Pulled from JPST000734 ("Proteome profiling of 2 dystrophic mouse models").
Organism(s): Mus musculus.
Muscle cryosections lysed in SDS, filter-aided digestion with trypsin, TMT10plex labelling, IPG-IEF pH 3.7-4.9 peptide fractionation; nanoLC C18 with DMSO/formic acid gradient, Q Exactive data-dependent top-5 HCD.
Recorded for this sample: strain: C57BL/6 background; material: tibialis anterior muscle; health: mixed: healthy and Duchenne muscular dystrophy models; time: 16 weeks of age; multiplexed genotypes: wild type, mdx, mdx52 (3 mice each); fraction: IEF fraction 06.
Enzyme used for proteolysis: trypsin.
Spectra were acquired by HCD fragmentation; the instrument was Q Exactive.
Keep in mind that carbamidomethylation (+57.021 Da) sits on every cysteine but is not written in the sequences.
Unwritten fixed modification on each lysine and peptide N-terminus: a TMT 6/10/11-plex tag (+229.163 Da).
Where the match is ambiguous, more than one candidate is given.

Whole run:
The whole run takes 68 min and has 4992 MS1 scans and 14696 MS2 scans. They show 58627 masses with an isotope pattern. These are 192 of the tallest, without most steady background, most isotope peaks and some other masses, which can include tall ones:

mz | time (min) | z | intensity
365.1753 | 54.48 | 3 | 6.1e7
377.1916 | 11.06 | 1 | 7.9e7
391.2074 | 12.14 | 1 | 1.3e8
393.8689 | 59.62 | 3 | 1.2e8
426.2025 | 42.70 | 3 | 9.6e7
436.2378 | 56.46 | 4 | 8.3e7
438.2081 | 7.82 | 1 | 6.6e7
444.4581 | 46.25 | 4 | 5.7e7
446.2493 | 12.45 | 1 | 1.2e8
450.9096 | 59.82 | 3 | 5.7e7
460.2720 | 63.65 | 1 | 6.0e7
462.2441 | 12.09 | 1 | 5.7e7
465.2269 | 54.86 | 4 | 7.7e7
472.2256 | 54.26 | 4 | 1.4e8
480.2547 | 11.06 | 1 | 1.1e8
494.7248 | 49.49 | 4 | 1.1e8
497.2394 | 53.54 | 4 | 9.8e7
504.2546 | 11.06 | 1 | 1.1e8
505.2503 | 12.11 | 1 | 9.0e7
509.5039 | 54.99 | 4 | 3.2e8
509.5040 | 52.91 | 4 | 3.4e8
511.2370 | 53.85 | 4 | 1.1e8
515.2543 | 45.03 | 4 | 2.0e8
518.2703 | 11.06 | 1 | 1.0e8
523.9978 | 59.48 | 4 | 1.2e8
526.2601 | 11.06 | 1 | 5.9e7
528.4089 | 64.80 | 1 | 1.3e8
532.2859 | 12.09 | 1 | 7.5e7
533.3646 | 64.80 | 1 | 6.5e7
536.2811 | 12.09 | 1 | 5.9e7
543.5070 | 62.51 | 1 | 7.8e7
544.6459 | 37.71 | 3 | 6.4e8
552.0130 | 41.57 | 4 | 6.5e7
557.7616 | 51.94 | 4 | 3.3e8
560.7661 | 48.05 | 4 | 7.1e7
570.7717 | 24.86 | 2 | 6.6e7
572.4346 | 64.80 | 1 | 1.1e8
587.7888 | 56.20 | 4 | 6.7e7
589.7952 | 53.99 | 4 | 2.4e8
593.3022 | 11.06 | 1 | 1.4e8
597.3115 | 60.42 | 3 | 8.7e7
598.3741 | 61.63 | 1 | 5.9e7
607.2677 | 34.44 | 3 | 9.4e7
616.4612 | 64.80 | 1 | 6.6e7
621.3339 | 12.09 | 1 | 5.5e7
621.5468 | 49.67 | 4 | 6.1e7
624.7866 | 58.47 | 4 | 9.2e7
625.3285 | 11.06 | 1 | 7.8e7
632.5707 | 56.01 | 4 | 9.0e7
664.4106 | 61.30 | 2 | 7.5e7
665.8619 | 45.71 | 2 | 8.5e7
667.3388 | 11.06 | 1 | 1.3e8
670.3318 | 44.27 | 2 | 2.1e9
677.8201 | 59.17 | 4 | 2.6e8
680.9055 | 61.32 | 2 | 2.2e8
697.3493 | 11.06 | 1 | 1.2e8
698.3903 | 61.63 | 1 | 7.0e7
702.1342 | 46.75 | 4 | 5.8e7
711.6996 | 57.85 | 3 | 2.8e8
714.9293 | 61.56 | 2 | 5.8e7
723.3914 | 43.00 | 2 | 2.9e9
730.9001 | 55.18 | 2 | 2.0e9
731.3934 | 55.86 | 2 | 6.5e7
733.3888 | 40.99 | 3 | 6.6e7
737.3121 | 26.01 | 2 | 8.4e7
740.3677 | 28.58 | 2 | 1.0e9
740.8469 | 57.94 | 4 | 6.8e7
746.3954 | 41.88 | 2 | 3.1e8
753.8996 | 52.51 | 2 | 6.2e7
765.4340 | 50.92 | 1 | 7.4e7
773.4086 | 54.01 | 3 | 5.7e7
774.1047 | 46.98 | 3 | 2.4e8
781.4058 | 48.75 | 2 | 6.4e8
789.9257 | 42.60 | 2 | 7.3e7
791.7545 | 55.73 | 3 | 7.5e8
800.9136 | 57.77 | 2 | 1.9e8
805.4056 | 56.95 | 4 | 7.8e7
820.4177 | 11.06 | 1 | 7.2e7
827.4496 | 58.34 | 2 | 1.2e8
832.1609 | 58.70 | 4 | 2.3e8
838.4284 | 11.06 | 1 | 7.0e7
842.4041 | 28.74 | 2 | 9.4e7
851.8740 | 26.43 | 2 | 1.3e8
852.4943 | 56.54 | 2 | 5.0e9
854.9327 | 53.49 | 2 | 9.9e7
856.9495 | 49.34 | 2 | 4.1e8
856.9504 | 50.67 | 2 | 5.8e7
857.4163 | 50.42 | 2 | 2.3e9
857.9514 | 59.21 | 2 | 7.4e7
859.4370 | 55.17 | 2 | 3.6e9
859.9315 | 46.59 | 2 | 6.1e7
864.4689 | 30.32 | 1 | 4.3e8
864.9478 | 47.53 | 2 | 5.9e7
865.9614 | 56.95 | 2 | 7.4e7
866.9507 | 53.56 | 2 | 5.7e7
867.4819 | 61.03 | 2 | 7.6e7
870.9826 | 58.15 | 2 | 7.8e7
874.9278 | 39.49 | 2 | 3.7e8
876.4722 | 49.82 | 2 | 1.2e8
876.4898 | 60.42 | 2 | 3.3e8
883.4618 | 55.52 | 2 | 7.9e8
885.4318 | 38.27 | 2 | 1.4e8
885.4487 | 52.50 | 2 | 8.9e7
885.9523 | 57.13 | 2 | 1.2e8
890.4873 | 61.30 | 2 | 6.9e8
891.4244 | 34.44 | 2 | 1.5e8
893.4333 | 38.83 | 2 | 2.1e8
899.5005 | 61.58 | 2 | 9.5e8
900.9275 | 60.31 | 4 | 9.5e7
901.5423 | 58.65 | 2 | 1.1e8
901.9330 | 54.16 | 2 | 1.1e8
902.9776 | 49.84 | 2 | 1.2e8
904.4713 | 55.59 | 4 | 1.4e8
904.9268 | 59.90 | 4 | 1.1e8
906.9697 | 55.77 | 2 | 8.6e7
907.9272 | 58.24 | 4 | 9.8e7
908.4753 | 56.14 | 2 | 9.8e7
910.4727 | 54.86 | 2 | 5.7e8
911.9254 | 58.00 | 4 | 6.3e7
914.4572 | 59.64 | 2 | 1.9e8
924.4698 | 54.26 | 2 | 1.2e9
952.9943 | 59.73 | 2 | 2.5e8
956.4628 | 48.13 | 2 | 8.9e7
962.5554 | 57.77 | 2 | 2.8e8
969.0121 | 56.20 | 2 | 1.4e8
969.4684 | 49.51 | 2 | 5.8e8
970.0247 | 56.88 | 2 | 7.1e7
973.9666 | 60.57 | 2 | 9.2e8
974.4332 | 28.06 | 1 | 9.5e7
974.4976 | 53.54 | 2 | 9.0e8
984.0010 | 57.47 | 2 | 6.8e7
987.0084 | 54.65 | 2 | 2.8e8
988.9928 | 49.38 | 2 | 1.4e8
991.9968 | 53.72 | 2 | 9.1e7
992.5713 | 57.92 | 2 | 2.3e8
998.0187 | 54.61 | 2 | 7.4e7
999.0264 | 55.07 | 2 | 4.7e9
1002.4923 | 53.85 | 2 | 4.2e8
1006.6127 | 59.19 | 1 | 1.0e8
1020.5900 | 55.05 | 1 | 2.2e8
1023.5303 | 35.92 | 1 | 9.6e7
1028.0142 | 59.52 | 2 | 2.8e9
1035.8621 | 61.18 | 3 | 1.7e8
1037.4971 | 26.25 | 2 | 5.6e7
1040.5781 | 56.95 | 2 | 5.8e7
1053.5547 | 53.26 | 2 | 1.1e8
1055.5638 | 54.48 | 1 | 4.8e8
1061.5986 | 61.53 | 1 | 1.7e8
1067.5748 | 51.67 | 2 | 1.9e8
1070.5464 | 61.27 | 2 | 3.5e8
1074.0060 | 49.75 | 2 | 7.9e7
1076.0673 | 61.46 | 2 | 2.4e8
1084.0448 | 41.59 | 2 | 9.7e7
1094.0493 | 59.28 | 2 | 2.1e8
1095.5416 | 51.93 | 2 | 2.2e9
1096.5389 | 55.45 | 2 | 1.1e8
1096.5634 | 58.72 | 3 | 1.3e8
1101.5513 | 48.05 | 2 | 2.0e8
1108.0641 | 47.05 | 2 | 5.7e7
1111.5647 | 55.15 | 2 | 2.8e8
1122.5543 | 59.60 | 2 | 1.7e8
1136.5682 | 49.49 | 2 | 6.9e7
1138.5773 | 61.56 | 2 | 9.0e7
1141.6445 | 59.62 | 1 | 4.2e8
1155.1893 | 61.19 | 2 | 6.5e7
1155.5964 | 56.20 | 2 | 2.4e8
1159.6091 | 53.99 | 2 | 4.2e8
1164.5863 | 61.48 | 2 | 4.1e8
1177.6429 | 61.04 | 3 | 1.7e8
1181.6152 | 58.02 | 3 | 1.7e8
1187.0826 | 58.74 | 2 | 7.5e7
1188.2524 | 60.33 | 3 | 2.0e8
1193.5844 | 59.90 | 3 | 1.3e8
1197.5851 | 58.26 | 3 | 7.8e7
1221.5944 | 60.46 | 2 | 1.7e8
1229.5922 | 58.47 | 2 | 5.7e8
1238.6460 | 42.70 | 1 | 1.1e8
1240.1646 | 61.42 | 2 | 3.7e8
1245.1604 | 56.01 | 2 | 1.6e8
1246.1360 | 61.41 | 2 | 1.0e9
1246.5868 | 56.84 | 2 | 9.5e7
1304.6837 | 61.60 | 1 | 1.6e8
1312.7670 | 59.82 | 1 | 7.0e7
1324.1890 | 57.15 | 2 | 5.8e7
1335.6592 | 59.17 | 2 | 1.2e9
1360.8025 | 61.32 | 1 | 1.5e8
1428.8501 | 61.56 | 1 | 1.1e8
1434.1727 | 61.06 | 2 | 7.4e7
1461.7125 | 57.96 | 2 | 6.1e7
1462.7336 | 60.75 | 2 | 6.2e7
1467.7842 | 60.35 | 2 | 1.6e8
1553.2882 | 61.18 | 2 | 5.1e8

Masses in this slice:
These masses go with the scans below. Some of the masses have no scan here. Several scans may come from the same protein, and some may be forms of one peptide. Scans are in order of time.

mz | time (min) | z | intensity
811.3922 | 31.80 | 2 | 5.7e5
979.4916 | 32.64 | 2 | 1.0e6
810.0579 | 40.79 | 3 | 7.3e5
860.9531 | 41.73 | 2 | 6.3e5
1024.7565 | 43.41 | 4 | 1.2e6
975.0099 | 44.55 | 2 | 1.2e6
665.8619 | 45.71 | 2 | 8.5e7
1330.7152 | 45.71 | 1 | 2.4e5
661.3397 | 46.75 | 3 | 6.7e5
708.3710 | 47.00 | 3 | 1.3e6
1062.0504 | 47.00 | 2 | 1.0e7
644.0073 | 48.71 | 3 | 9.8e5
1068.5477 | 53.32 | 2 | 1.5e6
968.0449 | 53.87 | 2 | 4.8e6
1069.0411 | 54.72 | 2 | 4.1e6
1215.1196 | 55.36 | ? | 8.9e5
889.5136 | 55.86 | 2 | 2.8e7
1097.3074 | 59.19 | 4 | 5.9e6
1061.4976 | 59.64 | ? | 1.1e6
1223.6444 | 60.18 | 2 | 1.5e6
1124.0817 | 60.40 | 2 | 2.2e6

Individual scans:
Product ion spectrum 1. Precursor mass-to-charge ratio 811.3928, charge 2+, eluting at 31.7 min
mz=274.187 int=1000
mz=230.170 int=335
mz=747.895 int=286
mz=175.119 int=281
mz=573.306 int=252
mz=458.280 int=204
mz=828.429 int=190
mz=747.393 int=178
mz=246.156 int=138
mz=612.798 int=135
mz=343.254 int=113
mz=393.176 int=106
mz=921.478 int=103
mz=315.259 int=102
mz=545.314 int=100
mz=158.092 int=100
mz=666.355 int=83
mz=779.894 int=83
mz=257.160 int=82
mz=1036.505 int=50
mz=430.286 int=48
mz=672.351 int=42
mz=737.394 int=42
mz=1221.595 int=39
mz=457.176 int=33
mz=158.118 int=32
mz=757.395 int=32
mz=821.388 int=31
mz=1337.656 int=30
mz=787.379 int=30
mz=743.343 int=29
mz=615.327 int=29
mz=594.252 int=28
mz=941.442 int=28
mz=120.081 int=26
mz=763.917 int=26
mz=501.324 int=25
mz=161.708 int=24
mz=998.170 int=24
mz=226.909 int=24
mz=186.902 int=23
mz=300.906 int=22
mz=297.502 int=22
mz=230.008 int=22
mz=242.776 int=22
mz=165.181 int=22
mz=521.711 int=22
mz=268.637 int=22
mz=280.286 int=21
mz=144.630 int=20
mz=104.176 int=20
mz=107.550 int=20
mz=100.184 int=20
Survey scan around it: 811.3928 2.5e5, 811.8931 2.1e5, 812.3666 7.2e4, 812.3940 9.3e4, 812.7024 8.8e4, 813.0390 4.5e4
Proposed peptide: IDDM[Oxidation]TAPPM[Oxidation]DVR
Match confidence: high, 99%
Not ruled out: none in contention
Identified fragments: 158.092 = y1-NH3, 175.119 = y1, 230.170 = tag ion, 257.160 = y2-NH3, 274.187 = y2, 315.259 = a1, 343.254 = b1, 430.286 = a2, 457.176 = internal PPM[Oxidation]D, 458.280 = b2, 545.314 = a3, 573.306 = b3, 666.355 = y6-CH4SO, 737.394 = y7-CH4SO, 757.395 = b5-CH4SO, 821.388 = b5, 828.429 = b6-CH4SO

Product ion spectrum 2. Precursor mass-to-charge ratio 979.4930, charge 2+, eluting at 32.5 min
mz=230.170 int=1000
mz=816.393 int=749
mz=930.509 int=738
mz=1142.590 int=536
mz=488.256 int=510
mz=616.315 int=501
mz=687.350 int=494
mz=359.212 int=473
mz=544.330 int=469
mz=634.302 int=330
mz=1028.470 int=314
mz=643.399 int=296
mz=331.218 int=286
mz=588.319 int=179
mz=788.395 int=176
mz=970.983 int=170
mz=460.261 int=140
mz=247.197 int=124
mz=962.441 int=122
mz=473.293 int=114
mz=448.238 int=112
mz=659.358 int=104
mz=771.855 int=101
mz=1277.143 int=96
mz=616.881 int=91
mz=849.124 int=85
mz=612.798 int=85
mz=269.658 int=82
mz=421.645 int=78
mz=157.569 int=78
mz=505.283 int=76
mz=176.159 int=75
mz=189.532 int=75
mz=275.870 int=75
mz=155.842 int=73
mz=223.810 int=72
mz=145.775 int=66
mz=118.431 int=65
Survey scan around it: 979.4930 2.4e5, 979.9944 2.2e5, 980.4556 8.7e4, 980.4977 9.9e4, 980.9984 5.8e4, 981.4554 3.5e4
Proposed peptide: EEQAEPDGTEVAD[Dehydrated]K
Match confidence: fairly high, 90%
Not ruled out: none in contention
Identified fragments: 230.170 = tag ion, 331.218 = a1, 359.212 = b1, 460.261 = a2, 473.293 = y2, 488.256 = b2, 544.330 = y3, 588.319 = a3, 616.315 = b3, 643.399 = y4, 659.358 = a4, 687.350 = b4, 788.395 = a5, 816.393 = b5, 930.509 = y7, 970.983 = parent-NH3²⁺, 1028.470 = b7, 1142.590 = y9

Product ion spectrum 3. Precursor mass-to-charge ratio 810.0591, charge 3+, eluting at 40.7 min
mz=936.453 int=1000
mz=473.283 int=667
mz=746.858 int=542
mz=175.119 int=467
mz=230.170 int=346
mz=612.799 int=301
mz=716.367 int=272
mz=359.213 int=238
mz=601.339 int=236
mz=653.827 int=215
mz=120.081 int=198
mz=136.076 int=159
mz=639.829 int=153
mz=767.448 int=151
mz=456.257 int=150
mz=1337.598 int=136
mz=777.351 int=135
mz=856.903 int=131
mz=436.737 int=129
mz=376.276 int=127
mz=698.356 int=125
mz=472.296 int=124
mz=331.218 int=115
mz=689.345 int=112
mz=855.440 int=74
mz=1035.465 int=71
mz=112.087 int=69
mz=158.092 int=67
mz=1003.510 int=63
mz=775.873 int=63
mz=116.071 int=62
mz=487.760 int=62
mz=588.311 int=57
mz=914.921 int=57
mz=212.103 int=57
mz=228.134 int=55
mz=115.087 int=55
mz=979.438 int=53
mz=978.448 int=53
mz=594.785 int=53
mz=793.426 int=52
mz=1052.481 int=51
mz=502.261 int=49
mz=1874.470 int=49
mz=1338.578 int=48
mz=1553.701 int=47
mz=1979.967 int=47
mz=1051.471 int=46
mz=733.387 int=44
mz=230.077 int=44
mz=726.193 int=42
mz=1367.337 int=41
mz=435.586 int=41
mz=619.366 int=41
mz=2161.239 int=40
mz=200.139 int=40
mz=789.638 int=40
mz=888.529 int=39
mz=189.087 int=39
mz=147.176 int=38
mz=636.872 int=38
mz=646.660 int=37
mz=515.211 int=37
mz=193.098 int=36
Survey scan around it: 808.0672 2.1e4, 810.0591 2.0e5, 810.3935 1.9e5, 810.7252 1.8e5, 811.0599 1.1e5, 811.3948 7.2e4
Proposed peptide: ELEDRFASEAN[Deamidated]GYQDNIAR
Match confidence: high, 99%
Not ruled out: none in contention
Identified fragments: 112.087 = Imm-R-NH3, 120.081 = Imm-F, 136.076 = Imm-Y, 158.092 = y1-NH3, 175.119 = y1, 200.139 = internal NI-CO, 228.134 = internal NI, 230.077 = internal DN, 230.170 = tag ion, 331.218 = a1, 359.213 = b1, 436.737 = b5²⁺, 456.257 = y4-NH3, 472.296 = b2, 473.283 = y4, 588.311 = y5, 601.339 = b3, 653.827 = b9²⁺, 689.345 = b10²⁺, 698.356 = b4-H2O, 716.367 = b4, 746.858 = b11²⁺, 855.440 = b5-NH3, 856.903 = b13²⁺, 936.453 = y8, 978.448 = b15²⁺, 1035.465 = b16²⁺, 1051.471 = y9, 1052.481 = y9 isotope

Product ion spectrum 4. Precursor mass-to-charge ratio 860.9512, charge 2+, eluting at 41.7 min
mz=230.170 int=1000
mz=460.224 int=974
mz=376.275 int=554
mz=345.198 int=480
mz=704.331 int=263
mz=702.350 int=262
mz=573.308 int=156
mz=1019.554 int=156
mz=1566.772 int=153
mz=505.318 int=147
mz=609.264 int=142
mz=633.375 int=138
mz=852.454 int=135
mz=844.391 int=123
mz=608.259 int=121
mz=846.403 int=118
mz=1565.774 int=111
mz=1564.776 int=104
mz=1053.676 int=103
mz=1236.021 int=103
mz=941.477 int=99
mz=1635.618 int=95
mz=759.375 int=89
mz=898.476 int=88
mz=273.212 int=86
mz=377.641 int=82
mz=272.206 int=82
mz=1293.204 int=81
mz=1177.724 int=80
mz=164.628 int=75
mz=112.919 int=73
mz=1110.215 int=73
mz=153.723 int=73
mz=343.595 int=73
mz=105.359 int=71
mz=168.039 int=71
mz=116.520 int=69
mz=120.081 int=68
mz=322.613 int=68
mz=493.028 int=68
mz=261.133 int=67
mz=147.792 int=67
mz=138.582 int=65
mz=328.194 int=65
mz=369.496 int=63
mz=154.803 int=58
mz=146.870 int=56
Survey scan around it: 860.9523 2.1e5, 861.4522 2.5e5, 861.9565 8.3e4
Proposed peptide: DDLEGSLEQEK
Match confidence: high, 99%
Not ruled out: none in contention
Identified fragments: 230.170 = tag ion, 345.198 = b1, 376.275 = y1, 460.224 = b2, 505.318 = y2, 573.308 = b3, 633.375 = y3, 702.350 = b4, 759.375 = b5, 846.403 = b6, 941.477 = b7-H2O, 1019.554 = y7

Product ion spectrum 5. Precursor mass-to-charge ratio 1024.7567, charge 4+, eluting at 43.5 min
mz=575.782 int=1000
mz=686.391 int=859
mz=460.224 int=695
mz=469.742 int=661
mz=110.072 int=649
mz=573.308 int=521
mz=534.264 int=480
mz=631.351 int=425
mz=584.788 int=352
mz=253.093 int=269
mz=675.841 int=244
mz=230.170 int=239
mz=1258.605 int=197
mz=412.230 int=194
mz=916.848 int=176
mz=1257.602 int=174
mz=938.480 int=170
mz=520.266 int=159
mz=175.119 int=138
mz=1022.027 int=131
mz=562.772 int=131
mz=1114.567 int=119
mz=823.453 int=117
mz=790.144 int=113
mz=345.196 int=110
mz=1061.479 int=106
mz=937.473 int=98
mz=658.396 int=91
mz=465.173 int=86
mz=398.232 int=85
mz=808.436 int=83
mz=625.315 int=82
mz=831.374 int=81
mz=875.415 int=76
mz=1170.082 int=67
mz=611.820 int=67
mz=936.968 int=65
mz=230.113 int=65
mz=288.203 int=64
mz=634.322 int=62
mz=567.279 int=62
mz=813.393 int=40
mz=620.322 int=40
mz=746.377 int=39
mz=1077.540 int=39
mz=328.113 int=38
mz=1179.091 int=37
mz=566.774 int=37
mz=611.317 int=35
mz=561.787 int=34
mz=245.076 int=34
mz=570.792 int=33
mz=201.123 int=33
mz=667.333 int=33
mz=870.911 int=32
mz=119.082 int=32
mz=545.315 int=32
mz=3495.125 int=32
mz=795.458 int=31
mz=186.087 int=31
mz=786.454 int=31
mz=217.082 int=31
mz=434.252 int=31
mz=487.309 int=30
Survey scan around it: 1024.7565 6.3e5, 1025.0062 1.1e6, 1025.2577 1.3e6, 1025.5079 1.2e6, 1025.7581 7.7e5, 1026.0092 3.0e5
Proposed peptide: DDILHDETVTQEDQGQGLEEKPVGEEDSQQLR
Match confidence: high, 99%
Not ruled out: none in contention
Identified fragments: 110.072 = Imm-H, 175.119 = y1, 186.087 = internal QG, 201.123 = internal TV, 217.082 = internal DE-CO, 230.113 = internal TQ, 230.170 = tag ion, 245.076 = internal DE, 253.093 = internal HD, 288.203 = y2, 345.196 = b1, 412.230 = b5²⁺, 460.224 = b2, 469.742 = b6²⁺, 487.309 = internal EK, 534.264 = b7²⁺, 545.315 = a3, 573.308 = b3, 575.782 = b8-H2O²⁺, 584.788 = b8²⁺, 625.315 = b9-H2O²⁺, 631.351 = y5, 634.322 = b9²⁺, 658.396 = a4, 675.841 = b10-H2O²⁺, 686.391 = b4, 746.377 = y6, 795.458 = a5, 813.393 = b12²⁺, 823.453 = b5, 870.911 = b13²⁺, 875.415 = y7, 936.968 = y14²⁺, 937.473 = y14²⁺ isotope, 938.480 = b6, 1022.027 = y16²⁺, 1061.479 = y9, 1077.540 = y17-NH3²⁺, 1114.567 = y18²⁺, 1170.082 = y19-NH3²⁺, 1257.602 = y11, 1258.605 = y11 isotope

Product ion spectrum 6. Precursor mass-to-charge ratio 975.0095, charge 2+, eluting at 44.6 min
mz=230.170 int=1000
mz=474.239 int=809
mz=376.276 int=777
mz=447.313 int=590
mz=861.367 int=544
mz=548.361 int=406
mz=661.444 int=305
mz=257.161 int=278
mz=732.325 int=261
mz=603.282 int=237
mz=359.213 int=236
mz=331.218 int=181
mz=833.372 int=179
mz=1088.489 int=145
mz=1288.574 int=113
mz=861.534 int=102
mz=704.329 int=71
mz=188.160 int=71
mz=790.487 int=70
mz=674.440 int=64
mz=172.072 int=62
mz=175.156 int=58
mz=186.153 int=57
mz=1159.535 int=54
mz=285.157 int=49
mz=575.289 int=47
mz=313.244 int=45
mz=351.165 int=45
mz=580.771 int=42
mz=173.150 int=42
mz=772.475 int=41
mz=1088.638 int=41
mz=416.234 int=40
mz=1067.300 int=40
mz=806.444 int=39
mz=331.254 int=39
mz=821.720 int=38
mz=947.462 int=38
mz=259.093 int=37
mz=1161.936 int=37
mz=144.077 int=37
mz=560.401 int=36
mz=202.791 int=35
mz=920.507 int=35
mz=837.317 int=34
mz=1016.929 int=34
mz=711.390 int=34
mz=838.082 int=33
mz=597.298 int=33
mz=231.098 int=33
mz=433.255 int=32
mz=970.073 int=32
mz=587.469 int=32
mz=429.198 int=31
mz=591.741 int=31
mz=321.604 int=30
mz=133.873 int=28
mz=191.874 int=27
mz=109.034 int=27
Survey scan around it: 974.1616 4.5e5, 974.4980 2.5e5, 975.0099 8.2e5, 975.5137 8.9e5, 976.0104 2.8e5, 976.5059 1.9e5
Proposed peptide: EDEEEINAELTAK
Match confidence: high, 99%
Not ruled out: none in contention
Identified fragments: 230.170 = tag ion, 231.098 = internal EE-CO, 259.093 = internal EE, 331.218 = a1, 359.213 = b1, 376.276 = y1, 447.313 = y2, 474.239 = b2, 548.361 = y3, 575.289 = a3, 603.282 = b3, 661.444 = y4, 704.329 = a4, 732.325 = b4, 772.475 = y5-H2O, 790.487 = y5, 833.372 = a5, 861.367 = b5, 1088.489 = b7, 1159.535 = b8, 1288.574 = b9

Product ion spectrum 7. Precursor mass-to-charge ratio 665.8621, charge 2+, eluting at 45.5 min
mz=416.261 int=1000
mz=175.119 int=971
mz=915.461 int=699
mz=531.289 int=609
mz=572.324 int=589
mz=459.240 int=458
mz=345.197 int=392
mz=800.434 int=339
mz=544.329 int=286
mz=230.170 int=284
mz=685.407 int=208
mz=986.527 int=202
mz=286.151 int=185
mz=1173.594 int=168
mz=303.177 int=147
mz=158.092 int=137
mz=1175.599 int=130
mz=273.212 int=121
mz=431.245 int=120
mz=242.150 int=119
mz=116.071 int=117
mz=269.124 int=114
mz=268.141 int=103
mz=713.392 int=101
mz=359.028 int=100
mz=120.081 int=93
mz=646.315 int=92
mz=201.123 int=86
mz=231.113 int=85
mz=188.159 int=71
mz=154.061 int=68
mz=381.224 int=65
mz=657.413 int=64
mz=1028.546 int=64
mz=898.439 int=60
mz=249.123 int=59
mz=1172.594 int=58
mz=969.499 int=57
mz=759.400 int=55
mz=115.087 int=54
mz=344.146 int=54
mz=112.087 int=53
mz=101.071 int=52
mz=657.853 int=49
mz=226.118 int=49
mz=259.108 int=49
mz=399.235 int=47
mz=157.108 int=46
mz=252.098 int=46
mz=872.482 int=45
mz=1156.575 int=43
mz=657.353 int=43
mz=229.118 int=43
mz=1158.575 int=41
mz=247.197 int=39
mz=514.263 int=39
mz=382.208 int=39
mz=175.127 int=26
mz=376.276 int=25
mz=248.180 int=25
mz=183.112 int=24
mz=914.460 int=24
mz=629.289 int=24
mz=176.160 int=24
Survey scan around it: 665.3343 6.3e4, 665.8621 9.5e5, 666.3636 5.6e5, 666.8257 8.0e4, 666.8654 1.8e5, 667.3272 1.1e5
Proposed peptide: DNLIDDLQR
Match confidence: high, 99%
Not ruled out: none in contention
Identified fragments: 101.071 = Imm-Q, 112.087 = Imm-R-NH3, 157.108 = y1-H2O, 158.092 = y1-NH3, 175.119 = y1, 201.123 = internal ID-CO, 229.118 = internal ID, 230.170 = tag ion, 242.150 = internal LQ, 286.151 = y2-NH3, 303.177 = y2, 344.146 = internal IDD, 345.197 = b1, 399.235 = y3-NH3, 416.261 = y3, 431.245 = a2, 459.240 = b2, 514.263 = y4-NH3, 531.289 = y4, 544.329 = a3, 572.324 = b3, 629.289 = y5-NH3, 646.315 = y5, 657.353 = parent-NH3²⁺, 657.413 = a4, 657.853 = parent-NH3²⁺ isotope, 685.407 = b4, 759.400 = y6, 800.434 = b5, 872.482 = y7, 898.439 = b6-NH3, 915.461 = b6, 969.499 = y8-NH3, 986.527 = y8, 1028.546 = b7

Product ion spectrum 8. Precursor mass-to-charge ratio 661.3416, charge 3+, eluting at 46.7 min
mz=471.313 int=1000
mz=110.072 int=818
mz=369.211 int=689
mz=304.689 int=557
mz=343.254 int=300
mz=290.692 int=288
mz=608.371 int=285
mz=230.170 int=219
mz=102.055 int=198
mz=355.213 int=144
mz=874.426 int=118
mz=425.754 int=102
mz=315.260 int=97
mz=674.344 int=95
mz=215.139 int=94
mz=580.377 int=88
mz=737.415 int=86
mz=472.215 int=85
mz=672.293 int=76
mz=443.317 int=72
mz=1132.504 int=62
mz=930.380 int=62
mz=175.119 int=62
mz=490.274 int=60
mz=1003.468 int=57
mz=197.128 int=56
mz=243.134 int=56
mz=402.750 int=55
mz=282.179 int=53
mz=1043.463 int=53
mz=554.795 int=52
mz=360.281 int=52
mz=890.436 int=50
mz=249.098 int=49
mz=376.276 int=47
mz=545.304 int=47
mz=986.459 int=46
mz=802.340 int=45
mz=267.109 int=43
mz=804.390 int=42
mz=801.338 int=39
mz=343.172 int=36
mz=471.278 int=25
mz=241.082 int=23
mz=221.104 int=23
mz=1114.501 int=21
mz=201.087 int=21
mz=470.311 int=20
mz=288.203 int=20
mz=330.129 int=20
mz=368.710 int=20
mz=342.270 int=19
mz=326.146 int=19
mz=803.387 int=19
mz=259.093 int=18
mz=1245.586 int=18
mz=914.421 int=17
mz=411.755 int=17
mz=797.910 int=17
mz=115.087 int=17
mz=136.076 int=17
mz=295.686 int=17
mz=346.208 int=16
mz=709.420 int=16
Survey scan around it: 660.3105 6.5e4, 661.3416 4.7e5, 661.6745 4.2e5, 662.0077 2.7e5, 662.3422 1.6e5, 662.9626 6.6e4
Proposed peptide: IQHELEEAEERADIA
Match confidence: low, 50%
Not ruled out: LQHELEEAEERADIA (low, 50%)
Leucine and isoleucine cannot be told apart here.
Identified fragments (first sequence): 102.055 = Imm-E, 110.072 = Imm-H, 201.087 = internal EA, 215.139 = internal EL-CO, 230.170 = tag ion, 241.082 = internal EE-H2O, 243.134 = internal EL, 249.098 = internal HE-H2O, 259.093 = internal EE, 267.109 = internal HE, 295.686 = b3-H2O²⁺, 304.689 = b3²⁺, 315.260 = a1, 330.129 = internal EEA, 343.172 = internal RAD, 343.254 = b1, 369.211 = b4²⁺, 425.754 = b5²⁺, 443.317 = a2, 471.313 = b2, 472.215 = internal ERAD, 490.274 = b6²⁺, 545.304 = y5, 554.795 = b7²⁺, 580.377 = a3, 608.371 = b3, 674.344 = y6, 709.420 = a4, 737.415 = b4, 803.387 = y7, 874.426 = y8, 890.436 = b13²⁺, 1003.468 = y9, 1114.501 = y10-H2O, 1132.504 = y10, 1245.586 = y11

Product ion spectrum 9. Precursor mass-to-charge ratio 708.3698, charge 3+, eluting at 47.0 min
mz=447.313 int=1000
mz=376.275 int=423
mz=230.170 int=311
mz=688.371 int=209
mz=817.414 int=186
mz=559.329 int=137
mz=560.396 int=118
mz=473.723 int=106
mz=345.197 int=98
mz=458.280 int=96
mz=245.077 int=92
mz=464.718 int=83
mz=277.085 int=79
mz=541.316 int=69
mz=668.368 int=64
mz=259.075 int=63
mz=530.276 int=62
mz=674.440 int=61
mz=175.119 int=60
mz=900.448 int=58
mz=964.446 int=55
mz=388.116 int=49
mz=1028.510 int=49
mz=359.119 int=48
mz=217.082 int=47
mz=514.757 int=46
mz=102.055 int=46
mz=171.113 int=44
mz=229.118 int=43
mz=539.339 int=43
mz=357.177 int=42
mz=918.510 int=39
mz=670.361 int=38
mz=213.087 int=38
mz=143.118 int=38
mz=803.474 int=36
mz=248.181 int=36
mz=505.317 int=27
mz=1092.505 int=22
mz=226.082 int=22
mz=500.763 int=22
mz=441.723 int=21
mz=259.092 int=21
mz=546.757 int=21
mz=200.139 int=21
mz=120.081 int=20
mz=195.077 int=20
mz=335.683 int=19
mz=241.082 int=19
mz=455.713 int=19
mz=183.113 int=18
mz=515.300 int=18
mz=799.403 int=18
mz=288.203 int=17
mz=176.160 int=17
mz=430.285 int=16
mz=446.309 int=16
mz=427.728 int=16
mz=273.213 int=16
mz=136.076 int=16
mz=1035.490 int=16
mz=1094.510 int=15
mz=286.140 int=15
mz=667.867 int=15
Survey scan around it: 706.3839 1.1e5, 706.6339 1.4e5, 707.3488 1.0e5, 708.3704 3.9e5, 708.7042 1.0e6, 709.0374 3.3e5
Proposed peptide: N[Deamidated]LTEEM[Oxidation]AGLDENIAK
Match confidence: high, 99%
Not ruled out: none in contention
Identified fragments: 102.055 = Imm-E, 143.118 = internal GL-CO, 171.113 = internal GL, 217.082 = internal DE-CO, 229.118 = internal LD, 230.170 = tag ion, 241.082 = internal EE-H2O, 245.077 = internal DE, 259.075 = internal EM[Oxidation]-H2O, 259.092 = internal EE, 277.085 = internal EM[Oxidation], 286.140 = internal GLD, 345.197 = b1, 357.177 = internal ENI, 359.119 = internal DEN, 376.275 = y1, 430.285 = a2, 447.313 = y2, 458.280 = b2, 541.316 = b3-H2O, 559.329 = b3, 560.396 = y3, 670.361 = b4-H2O, 674.440 = y4, 688.371 = b4, 799.403 = b5-H2O, 803.474 = y5, 817.414 = b5, 900.448 = b6-CH4SO, 918.510 = y6, 964.446 = b6, 1028.510 = b8-CH4SO, 1035.490 = b7, 1092.505 = b8

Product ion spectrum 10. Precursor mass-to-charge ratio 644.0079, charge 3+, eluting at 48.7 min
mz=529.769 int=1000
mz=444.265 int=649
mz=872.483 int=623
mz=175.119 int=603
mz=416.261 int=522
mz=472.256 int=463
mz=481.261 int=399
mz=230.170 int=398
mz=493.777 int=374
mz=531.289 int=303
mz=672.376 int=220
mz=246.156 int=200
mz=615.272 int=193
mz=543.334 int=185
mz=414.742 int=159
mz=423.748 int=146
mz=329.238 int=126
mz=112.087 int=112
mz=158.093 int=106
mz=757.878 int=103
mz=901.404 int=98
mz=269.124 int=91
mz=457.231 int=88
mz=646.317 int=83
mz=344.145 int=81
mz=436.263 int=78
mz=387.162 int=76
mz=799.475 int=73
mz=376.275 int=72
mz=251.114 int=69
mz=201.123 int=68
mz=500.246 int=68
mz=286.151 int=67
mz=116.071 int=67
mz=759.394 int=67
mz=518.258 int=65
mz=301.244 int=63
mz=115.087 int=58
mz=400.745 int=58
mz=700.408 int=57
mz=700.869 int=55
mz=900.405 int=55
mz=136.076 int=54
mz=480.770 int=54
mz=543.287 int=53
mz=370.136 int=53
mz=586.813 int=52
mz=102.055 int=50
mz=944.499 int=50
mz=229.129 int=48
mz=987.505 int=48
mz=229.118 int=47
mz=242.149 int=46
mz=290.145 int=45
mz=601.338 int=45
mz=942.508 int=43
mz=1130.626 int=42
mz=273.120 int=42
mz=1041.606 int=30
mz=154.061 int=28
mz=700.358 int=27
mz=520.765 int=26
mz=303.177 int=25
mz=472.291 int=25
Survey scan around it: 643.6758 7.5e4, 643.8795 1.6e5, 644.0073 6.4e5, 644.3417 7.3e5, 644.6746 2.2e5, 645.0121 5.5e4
Relative to scan 7, the neutral mass is about 599.29 Da heavier. Shared peaks include that scan's y1, y2, y3, y4, y5, y6 and y7.
Proposed peptide: VDVERDN[Deamidated]LIDDLQR
Match confidence: high, 99%
Not ruled out: none in contention
Identified fragments: 102.055 = Imm-E, 112.087 = Imm-R-NH3, 158.093 = y1-NH3, 175.119 = y1, 201.123 = internal VE-CO, 229.118 = internal VE, 230.170 = tag ion, 242.149 = internal LQ, 286.151 = y2-NH3, 301.244 = a1, 303.177 = y2, 329.238 = b1, 344.145 = internal DVE, 387.162 = internal RDN[Deamidated], 414.742 = b5²⁺, 416.261 = y3, 444.265 = b2, 457.231 = internal DN[Deamidated]LI, 472.256 = b6²⁺, 500.246 = internal DVER, 520.765 = b7-H2O²⁺, 529.769 = b7²⁺, 531.289 = y4, 543.334 = b3, 646.317 = y5, 672.376 = b4, 757.878 = b11²⁺, 759.394 = y6, 872.483 = y7, 987.505 = y8

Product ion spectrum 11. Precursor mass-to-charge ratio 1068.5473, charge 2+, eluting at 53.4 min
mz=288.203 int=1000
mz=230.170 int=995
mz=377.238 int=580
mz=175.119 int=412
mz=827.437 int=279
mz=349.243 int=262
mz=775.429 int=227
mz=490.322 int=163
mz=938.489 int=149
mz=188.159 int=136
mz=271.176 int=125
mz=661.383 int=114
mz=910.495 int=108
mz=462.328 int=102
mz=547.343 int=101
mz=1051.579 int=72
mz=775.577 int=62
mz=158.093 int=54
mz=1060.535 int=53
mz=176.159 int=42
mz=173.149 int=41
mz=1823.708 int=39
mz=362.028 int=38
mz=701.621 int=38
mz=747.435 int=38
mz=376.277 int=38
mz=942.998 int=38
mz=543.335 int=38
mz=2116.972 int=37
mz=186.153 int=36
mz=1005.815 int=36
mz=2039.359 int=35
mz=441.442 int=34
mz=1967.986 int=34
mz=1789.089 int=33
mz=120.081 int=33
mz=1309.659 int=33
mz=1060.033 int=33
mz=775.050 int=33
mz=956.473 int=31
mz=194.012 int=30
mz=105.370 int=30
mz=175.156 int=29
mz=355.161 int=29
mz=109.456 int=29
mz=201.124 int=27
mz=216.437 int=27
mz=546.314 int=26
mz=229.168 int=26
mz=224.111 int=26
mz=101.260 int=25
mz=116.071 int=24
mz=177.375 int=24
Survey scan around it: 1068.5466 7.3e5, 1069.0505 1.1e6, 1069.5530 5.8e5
Proposed peptide: FLGNNYLEEGPVGNDIR
Match confidence: high, 99%
Not ruled out: none in contention
Identified fragments: 120.081 = Imm-F, 158.093 = y1-NH3, 175.119 = y1, 230.170 = tag ion, 271.176 = y2-NH3, 288.203 = y2, 349.243 = a1, 377.238 = b1, 462.328 = a2, 490.322 = b2, 547.343 = b3, 661.383 = b4, 747.435 = a5, 775.429 = b5, 827.437 = y8, 910.495 = a6, 938.489 = b6, 956.473 = y9, 1051.579 = b7, 1060.033 = parent-NH3²⁺, 1060.535 = parent-NH3²⁺ isotope, 1309.659 = b9

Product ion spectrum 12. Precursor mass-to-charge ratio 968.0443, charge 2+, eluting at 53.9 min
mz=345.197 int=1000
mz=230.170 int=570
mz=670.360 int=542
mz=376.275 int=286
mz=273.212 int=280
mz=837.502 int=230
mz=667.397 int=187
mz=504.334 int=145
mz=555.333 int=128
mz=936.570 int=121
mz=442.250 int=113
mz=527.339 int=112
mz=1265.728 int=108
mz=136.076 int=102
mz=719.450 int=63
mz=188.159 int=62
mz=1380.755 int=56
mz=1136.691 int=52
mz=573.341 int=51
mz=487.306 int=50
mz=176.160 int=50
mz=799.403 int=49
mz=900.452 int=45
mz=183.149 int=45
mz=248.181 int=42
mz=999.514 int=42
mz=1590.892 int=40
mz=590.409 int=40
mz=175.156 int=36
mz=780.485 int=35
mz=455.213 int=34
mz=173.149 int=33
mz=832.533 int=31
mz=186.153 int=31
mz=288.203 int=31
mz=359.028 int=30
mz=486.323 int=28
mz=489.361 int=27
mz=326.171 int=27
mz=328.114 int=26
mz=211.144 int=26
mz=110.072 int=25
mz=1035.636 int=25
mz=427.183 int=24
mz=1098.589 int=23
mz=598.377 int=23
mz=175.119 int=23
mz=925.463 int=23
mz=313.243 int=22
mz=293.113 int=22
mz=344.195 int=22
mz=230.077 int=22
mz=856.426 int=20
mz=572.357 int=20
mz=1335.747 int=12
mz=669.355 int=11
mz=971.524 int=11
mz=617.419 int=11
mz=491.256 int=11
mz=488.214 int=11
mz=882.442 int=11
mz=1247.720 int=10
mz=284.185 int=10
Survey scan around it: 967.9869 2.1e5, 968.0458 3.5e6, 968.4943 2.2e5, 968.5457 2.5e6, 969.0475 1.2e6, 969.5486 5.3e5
Proposed peptide: DPLN[Deamidated]ETVVGLYQK
Match confidence: high, 99%
Not ruled out: none in contention
Identified fragments: 136.076 = Imm-Y, 183.149 = internal PL-CO, 211.144 = internal PL, 230.170 = tag ion, 326.171 = internal PLN[Deamidated], 345.197 = b1, 376.275 = y1, 442.250 = b2, 455.213 = internal PLN[Deamidated]E, 486.323 = y2-H2O, 487.306 = y2-NH3, 504.334 = y2, 527.339 = a3, 555.333 = b3, 667.397 = y3, 670.360 = b4, 780.485 = y4, 799.403 = b5, 837.502 = y5, 882.442 = b6-H2O, 900.452 = b6, 936.570 = y6, 971.524 = a7, 999.514 = b7, 1035.636 = y7, 1098.589 = b8, 1136.691 = y8, 1247.720 = y9-H2O, 1265.728 = y9, 1380.755 = y10, 1590.892 = y12

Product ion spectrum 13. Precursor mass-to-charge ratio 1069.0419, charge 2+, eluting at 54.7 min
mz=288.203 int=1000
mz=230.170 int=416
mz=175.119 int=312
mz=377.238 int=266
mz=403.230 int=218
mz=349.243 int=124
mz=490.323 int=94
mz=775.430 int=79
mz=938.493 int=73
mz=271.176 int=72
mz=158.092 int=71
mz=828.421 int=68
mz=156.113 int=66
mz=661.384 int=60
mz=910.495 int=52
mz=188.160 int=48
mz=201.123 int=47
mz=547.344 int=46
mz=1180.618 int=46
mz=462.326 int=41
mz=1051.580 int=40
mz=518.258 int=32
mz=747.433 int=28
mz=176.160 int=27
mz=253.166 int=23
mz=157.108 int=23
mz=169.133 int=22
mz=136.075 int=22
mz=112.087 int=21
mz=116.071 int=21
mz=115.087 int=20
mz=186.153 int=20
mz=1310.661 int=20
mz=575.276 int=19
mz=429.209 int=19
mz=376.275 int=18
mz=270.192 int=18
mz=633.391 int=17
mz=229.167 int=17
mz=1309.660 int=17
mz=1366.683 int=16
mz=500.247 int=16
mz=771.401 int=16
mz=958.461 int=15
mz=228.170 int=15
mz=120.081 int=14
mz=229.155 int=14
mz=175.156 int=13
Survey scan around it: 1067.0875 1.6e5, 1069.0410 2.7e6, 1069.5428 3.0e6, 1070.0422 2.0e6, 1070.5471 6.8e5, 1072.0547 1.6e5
Against scan 11, the neutral mass is about 0.99 Da heavier. Recurring here: scan 11's b3, b4, b5, b6, b7, b9, y1 and y2. Moved by the same mass: scan 11's y8 to 828.421.
Proposed peptide: FLGNNYLEEGPVGN[Deamidated]DIR
Match confidence: high, 99%
Not ruled out: none in contention
Identified fragments: 112.087 = Imm-R-NH3, 120.081 = Imm-F, 136.075 = Imm-Y, 157.108 = y1-H2O, 158.092 = y1-NH3, 175.119 = y1, 230.170 = tag ion, 270.192 = y2-H2O, 271.176 = y2-NH3, 288.203 = y2, 349.243 = a1, 377.238 = b1, 403.230 = y3, 462.326 = a2, 490.323 = b2, 500.247 = y4-H2O, 518.258 = y4, 547.344 = b3, 575.276 = y5, 633.391 = a4, 661.384 = b4, 747.433 = a5, 771.401 = y7, 775.430 = b5, 828.421 = y8, 910.495 = a6, 938.493 = b6, 1051.580 = b7, 1180.618 = b8, 1309.660 = b9, 1310.661 = b9 isotope, 1366.683 = b10

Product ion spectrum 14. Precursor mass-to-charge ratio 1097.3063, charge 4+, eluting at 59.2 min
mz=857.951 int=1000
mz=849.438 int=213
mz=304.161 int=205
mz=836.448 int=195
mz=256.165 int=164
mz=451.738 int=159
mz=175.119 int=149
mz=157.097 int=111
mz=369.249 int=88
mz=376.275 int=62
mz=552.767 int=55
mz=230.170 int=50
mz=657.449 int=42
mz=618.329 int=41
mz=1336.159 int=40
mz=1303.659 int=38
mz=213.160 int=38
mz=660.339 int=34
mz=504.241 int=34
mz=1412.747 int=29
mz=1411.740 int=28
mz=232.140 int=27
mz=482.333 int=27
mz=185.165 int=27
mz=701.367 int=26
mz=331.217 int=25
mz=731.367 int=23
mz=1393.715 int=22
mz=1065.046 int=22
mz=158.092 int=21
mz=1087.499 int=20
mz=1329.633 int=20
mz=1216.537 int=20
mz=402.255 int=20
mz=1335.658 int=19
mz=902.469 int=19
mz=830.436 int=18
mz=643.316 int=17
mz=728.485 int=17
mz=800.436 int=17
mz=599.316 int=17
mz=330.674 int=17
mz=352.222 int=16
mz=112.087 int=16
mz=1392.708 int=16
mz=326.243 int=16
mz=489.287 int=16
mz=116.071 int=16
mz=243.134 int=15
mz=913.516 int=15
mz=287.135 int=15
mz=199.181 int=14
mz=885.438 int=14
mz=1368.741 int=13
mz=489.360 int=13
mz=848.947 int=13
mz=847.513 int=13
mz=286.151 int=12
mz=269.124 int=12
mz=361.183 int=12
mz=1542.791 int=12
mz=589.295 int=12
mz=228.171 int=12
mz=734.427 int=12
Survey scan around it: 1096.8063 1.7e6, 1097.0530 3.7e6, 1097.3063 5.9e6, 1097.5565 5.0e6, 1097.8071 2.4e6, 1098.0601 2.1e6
Proposed peptide: no peptide assigned

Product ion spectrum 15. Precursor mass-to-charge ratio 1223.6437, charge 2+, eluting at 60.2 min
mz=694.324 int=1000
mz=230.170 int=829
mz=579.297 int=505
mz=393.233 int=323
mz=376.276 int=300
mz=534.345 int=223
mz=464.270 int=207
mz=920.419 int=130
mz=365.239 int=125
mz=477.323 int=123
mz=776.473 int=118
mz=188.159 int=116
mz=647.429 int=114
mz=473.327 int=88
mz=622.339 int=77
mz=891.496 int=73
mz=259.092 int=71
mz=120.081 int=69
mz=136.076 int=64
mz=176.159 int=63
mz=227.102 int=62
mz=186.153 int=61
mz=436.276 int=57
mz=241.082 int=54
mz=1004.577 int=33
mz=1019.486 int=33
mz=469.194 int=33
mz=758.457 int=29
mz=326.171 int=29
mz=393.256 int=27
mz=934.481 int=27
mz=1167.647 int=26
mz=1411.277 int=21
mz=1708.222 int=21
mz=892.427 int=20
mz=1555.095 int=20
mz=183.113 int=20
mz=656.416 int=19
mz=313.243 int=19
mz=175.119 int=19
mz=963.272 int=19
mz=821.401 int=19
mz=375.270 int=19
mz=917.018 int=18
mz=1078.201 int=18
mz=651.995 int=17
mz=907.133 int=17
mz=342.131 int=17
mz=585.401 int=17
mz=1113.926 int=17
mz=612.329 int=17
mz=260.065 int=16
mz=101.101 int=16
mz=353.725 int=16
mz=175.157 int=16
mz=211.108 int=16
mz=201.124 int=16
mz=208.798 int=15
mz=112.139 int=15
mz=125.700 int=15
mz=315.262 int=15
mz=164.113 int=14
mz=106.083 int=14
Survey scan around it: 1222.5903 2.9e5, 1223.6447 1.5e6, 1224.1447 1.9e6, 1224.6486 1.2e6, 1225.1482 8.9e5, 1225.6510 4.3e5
Proposed peptide: YADDPEVLFYLDELGTK
Match confidence: high, 99%
Not ruled out: none in contention
Identified fragments: 120.081 = Imm-F, 136.076 = Imm-Y, 227.102 = internal PE, 230.170 = tag ion, 326.171 = internal PEV, 342.131 = internal DPE, 365.239 = a1, 376.276 = y1, 393.233 = b1, 436.276 = a2, 464.270 = b2, 477.323 = y2, 534.345 = y3, 579.297 = b3, 647.429 = y4, 694.324 = b4, 758.457 = y5-H2O, 776.473 = y5, 891.496 = y6, 892.427 = a6, 920.419 = b6, 1004.577 = y7, 1019.486 = b7, 1167.647 = y8

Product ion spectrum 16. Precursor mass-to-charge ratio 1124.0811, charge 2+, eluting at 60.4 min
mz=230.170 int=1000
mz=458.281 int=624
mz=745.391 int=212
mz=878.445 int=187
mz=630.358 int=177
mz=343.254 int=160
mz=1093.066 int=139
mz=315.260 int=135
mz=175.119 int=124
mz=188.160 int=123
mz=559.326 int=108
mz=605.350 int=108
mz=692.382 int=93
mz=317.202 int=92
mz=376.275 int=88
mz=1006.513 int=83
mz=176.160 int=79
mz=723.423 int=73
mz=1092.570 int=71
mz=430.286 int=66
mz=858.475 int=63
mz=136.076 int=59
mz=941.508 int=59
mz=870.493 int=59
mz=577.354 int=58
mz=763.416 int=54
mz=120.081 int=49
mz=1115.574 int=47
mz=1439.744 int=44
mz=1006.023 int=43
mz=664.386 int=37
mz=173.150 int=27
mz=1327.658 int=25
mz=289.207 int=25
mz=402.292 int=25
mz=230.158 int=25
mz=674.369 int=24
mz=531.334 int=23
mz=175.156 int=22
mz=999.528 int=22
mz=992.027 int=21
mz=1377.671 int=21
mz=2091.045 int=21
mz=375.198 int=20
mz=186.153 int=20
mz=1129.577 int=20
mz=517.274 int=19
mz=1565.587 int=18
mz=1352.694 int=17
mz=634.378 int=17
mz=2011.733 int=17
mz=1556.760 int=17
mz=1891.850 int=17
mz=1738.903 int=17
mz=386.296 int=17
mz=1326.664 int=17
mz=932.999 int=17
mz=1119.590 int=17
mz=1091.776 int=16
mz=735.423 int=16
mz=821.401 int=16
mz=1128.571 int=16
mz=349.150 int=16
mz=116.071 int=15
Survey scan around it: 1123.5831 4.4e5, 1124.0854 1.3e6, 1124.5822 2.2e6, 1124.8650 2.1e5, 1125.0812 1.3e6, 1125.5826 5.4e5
Proposed peptide: IDFSADQIEEFKEAF
Match confidence: high, 99%
Not ruled out: none in contention
Identified fragments: 120.081 = Imm-F, 230.170 = tag ion, 315.260 = a1, 343.254 = b1, 430.286 = a2, 458.281 = b2, 577.354 = a3, 605.350 = b3, 634.378 = internal EFK, 664.386 = a4, 674.369 = b4-H2O, 692.382 = b4, 723.423 = y4, 735.423 = a5, 763.416 = b5, 870.493 = y5, 878.445 = b6, 941.508 = b12²⁺, 999.528 = y6, 1006.023 = b13²⁺, 1006.513 = b7, 1115.574 = parent-NH3²⁺, 1119.590 = b8, 1128.571 = y7, 1129.577 = y7 isotope, 1352.694 = y9-NH3, 1377.671 = b10

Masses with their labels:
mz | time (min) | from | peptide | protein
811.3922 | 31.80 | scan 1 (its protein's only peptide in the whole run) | IDDM[Oxidation]TAPPM[Oxidation]DVR | Rpa2 (rests on one peptide)
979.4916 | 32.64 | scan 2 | EEQAEPDGTEVAD[Dehydrated]K | Myh4 (or a close relative)
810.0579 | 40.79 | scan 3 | ELEDRFASEAN[Deamidated]GYQDNIAR | Des
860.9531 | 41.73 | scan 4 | DDLEGSLEQEK | Myh4 (or a close relative)
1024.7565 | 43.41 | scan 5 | DDILHDETVTQEDQGQGLEEKPVGEEDSQQLR | Cmya5
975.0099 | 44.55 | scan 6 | EDEEEINAELTAK | Myh4 (or a close relative)
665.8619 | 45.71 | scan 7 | DNLIDDLQR | Des
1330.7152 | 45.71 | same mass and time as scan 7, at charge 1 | DNLIDDLQR | Des
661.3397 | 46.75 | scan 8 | IQHELEEAEERADIA (I or L uncertain) | Myh4 (or a close relative)
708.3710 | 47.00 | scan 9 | N[Deamidated]LTEEM[Oxidation]AGLDENIAK | Myh4 (or a close relative)
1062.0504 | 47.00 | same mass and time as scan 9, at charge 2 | N[Deamidated]LTEEM[Oxidation]AGLDENIAK | Myh4 (or a close relative)
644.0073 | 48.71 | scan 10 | VDVERDN[Deamidated]LIDDLQR | Des
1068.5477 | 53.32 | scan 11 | FLGNNYLEEGPVGNDIR | Ampd1
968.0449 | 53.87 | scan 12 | DPLN[Deamidated]ETVVGLYQK | Myh4 (or a close relative)
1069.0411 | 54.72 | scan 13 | FLGNNYLEEGPVGN[Deamidated]DIR | Ampd1
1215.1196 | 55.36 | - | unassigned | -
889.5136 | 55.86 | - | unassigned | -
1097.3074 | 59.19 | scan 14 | unassigned | -
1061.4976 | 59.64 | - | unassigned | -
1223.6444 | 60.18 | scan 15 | YADDPEVLFYLDELGTK | Col6a6
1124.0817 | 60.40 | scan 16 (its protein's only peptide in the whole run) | IDFSADQIEEFKEAF | Myl4 (rests on one peptide)

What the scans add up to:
- Scans 2, 4, 6, 8, 9 and 12: 6 peptides of Myosin-4 (Myh4, Q5SX39). These scans cover residues 373-386, 602-614, 931-943, 981-995, 1036-1046 and 1903-1917 of its 1939 residues. Each could also come from a close relative.
- Scans 3, 7 and 10: 3 peptides of Desmin (Des, P31001). These scans cover residues 175-188 and 350-368 of its 469 residues.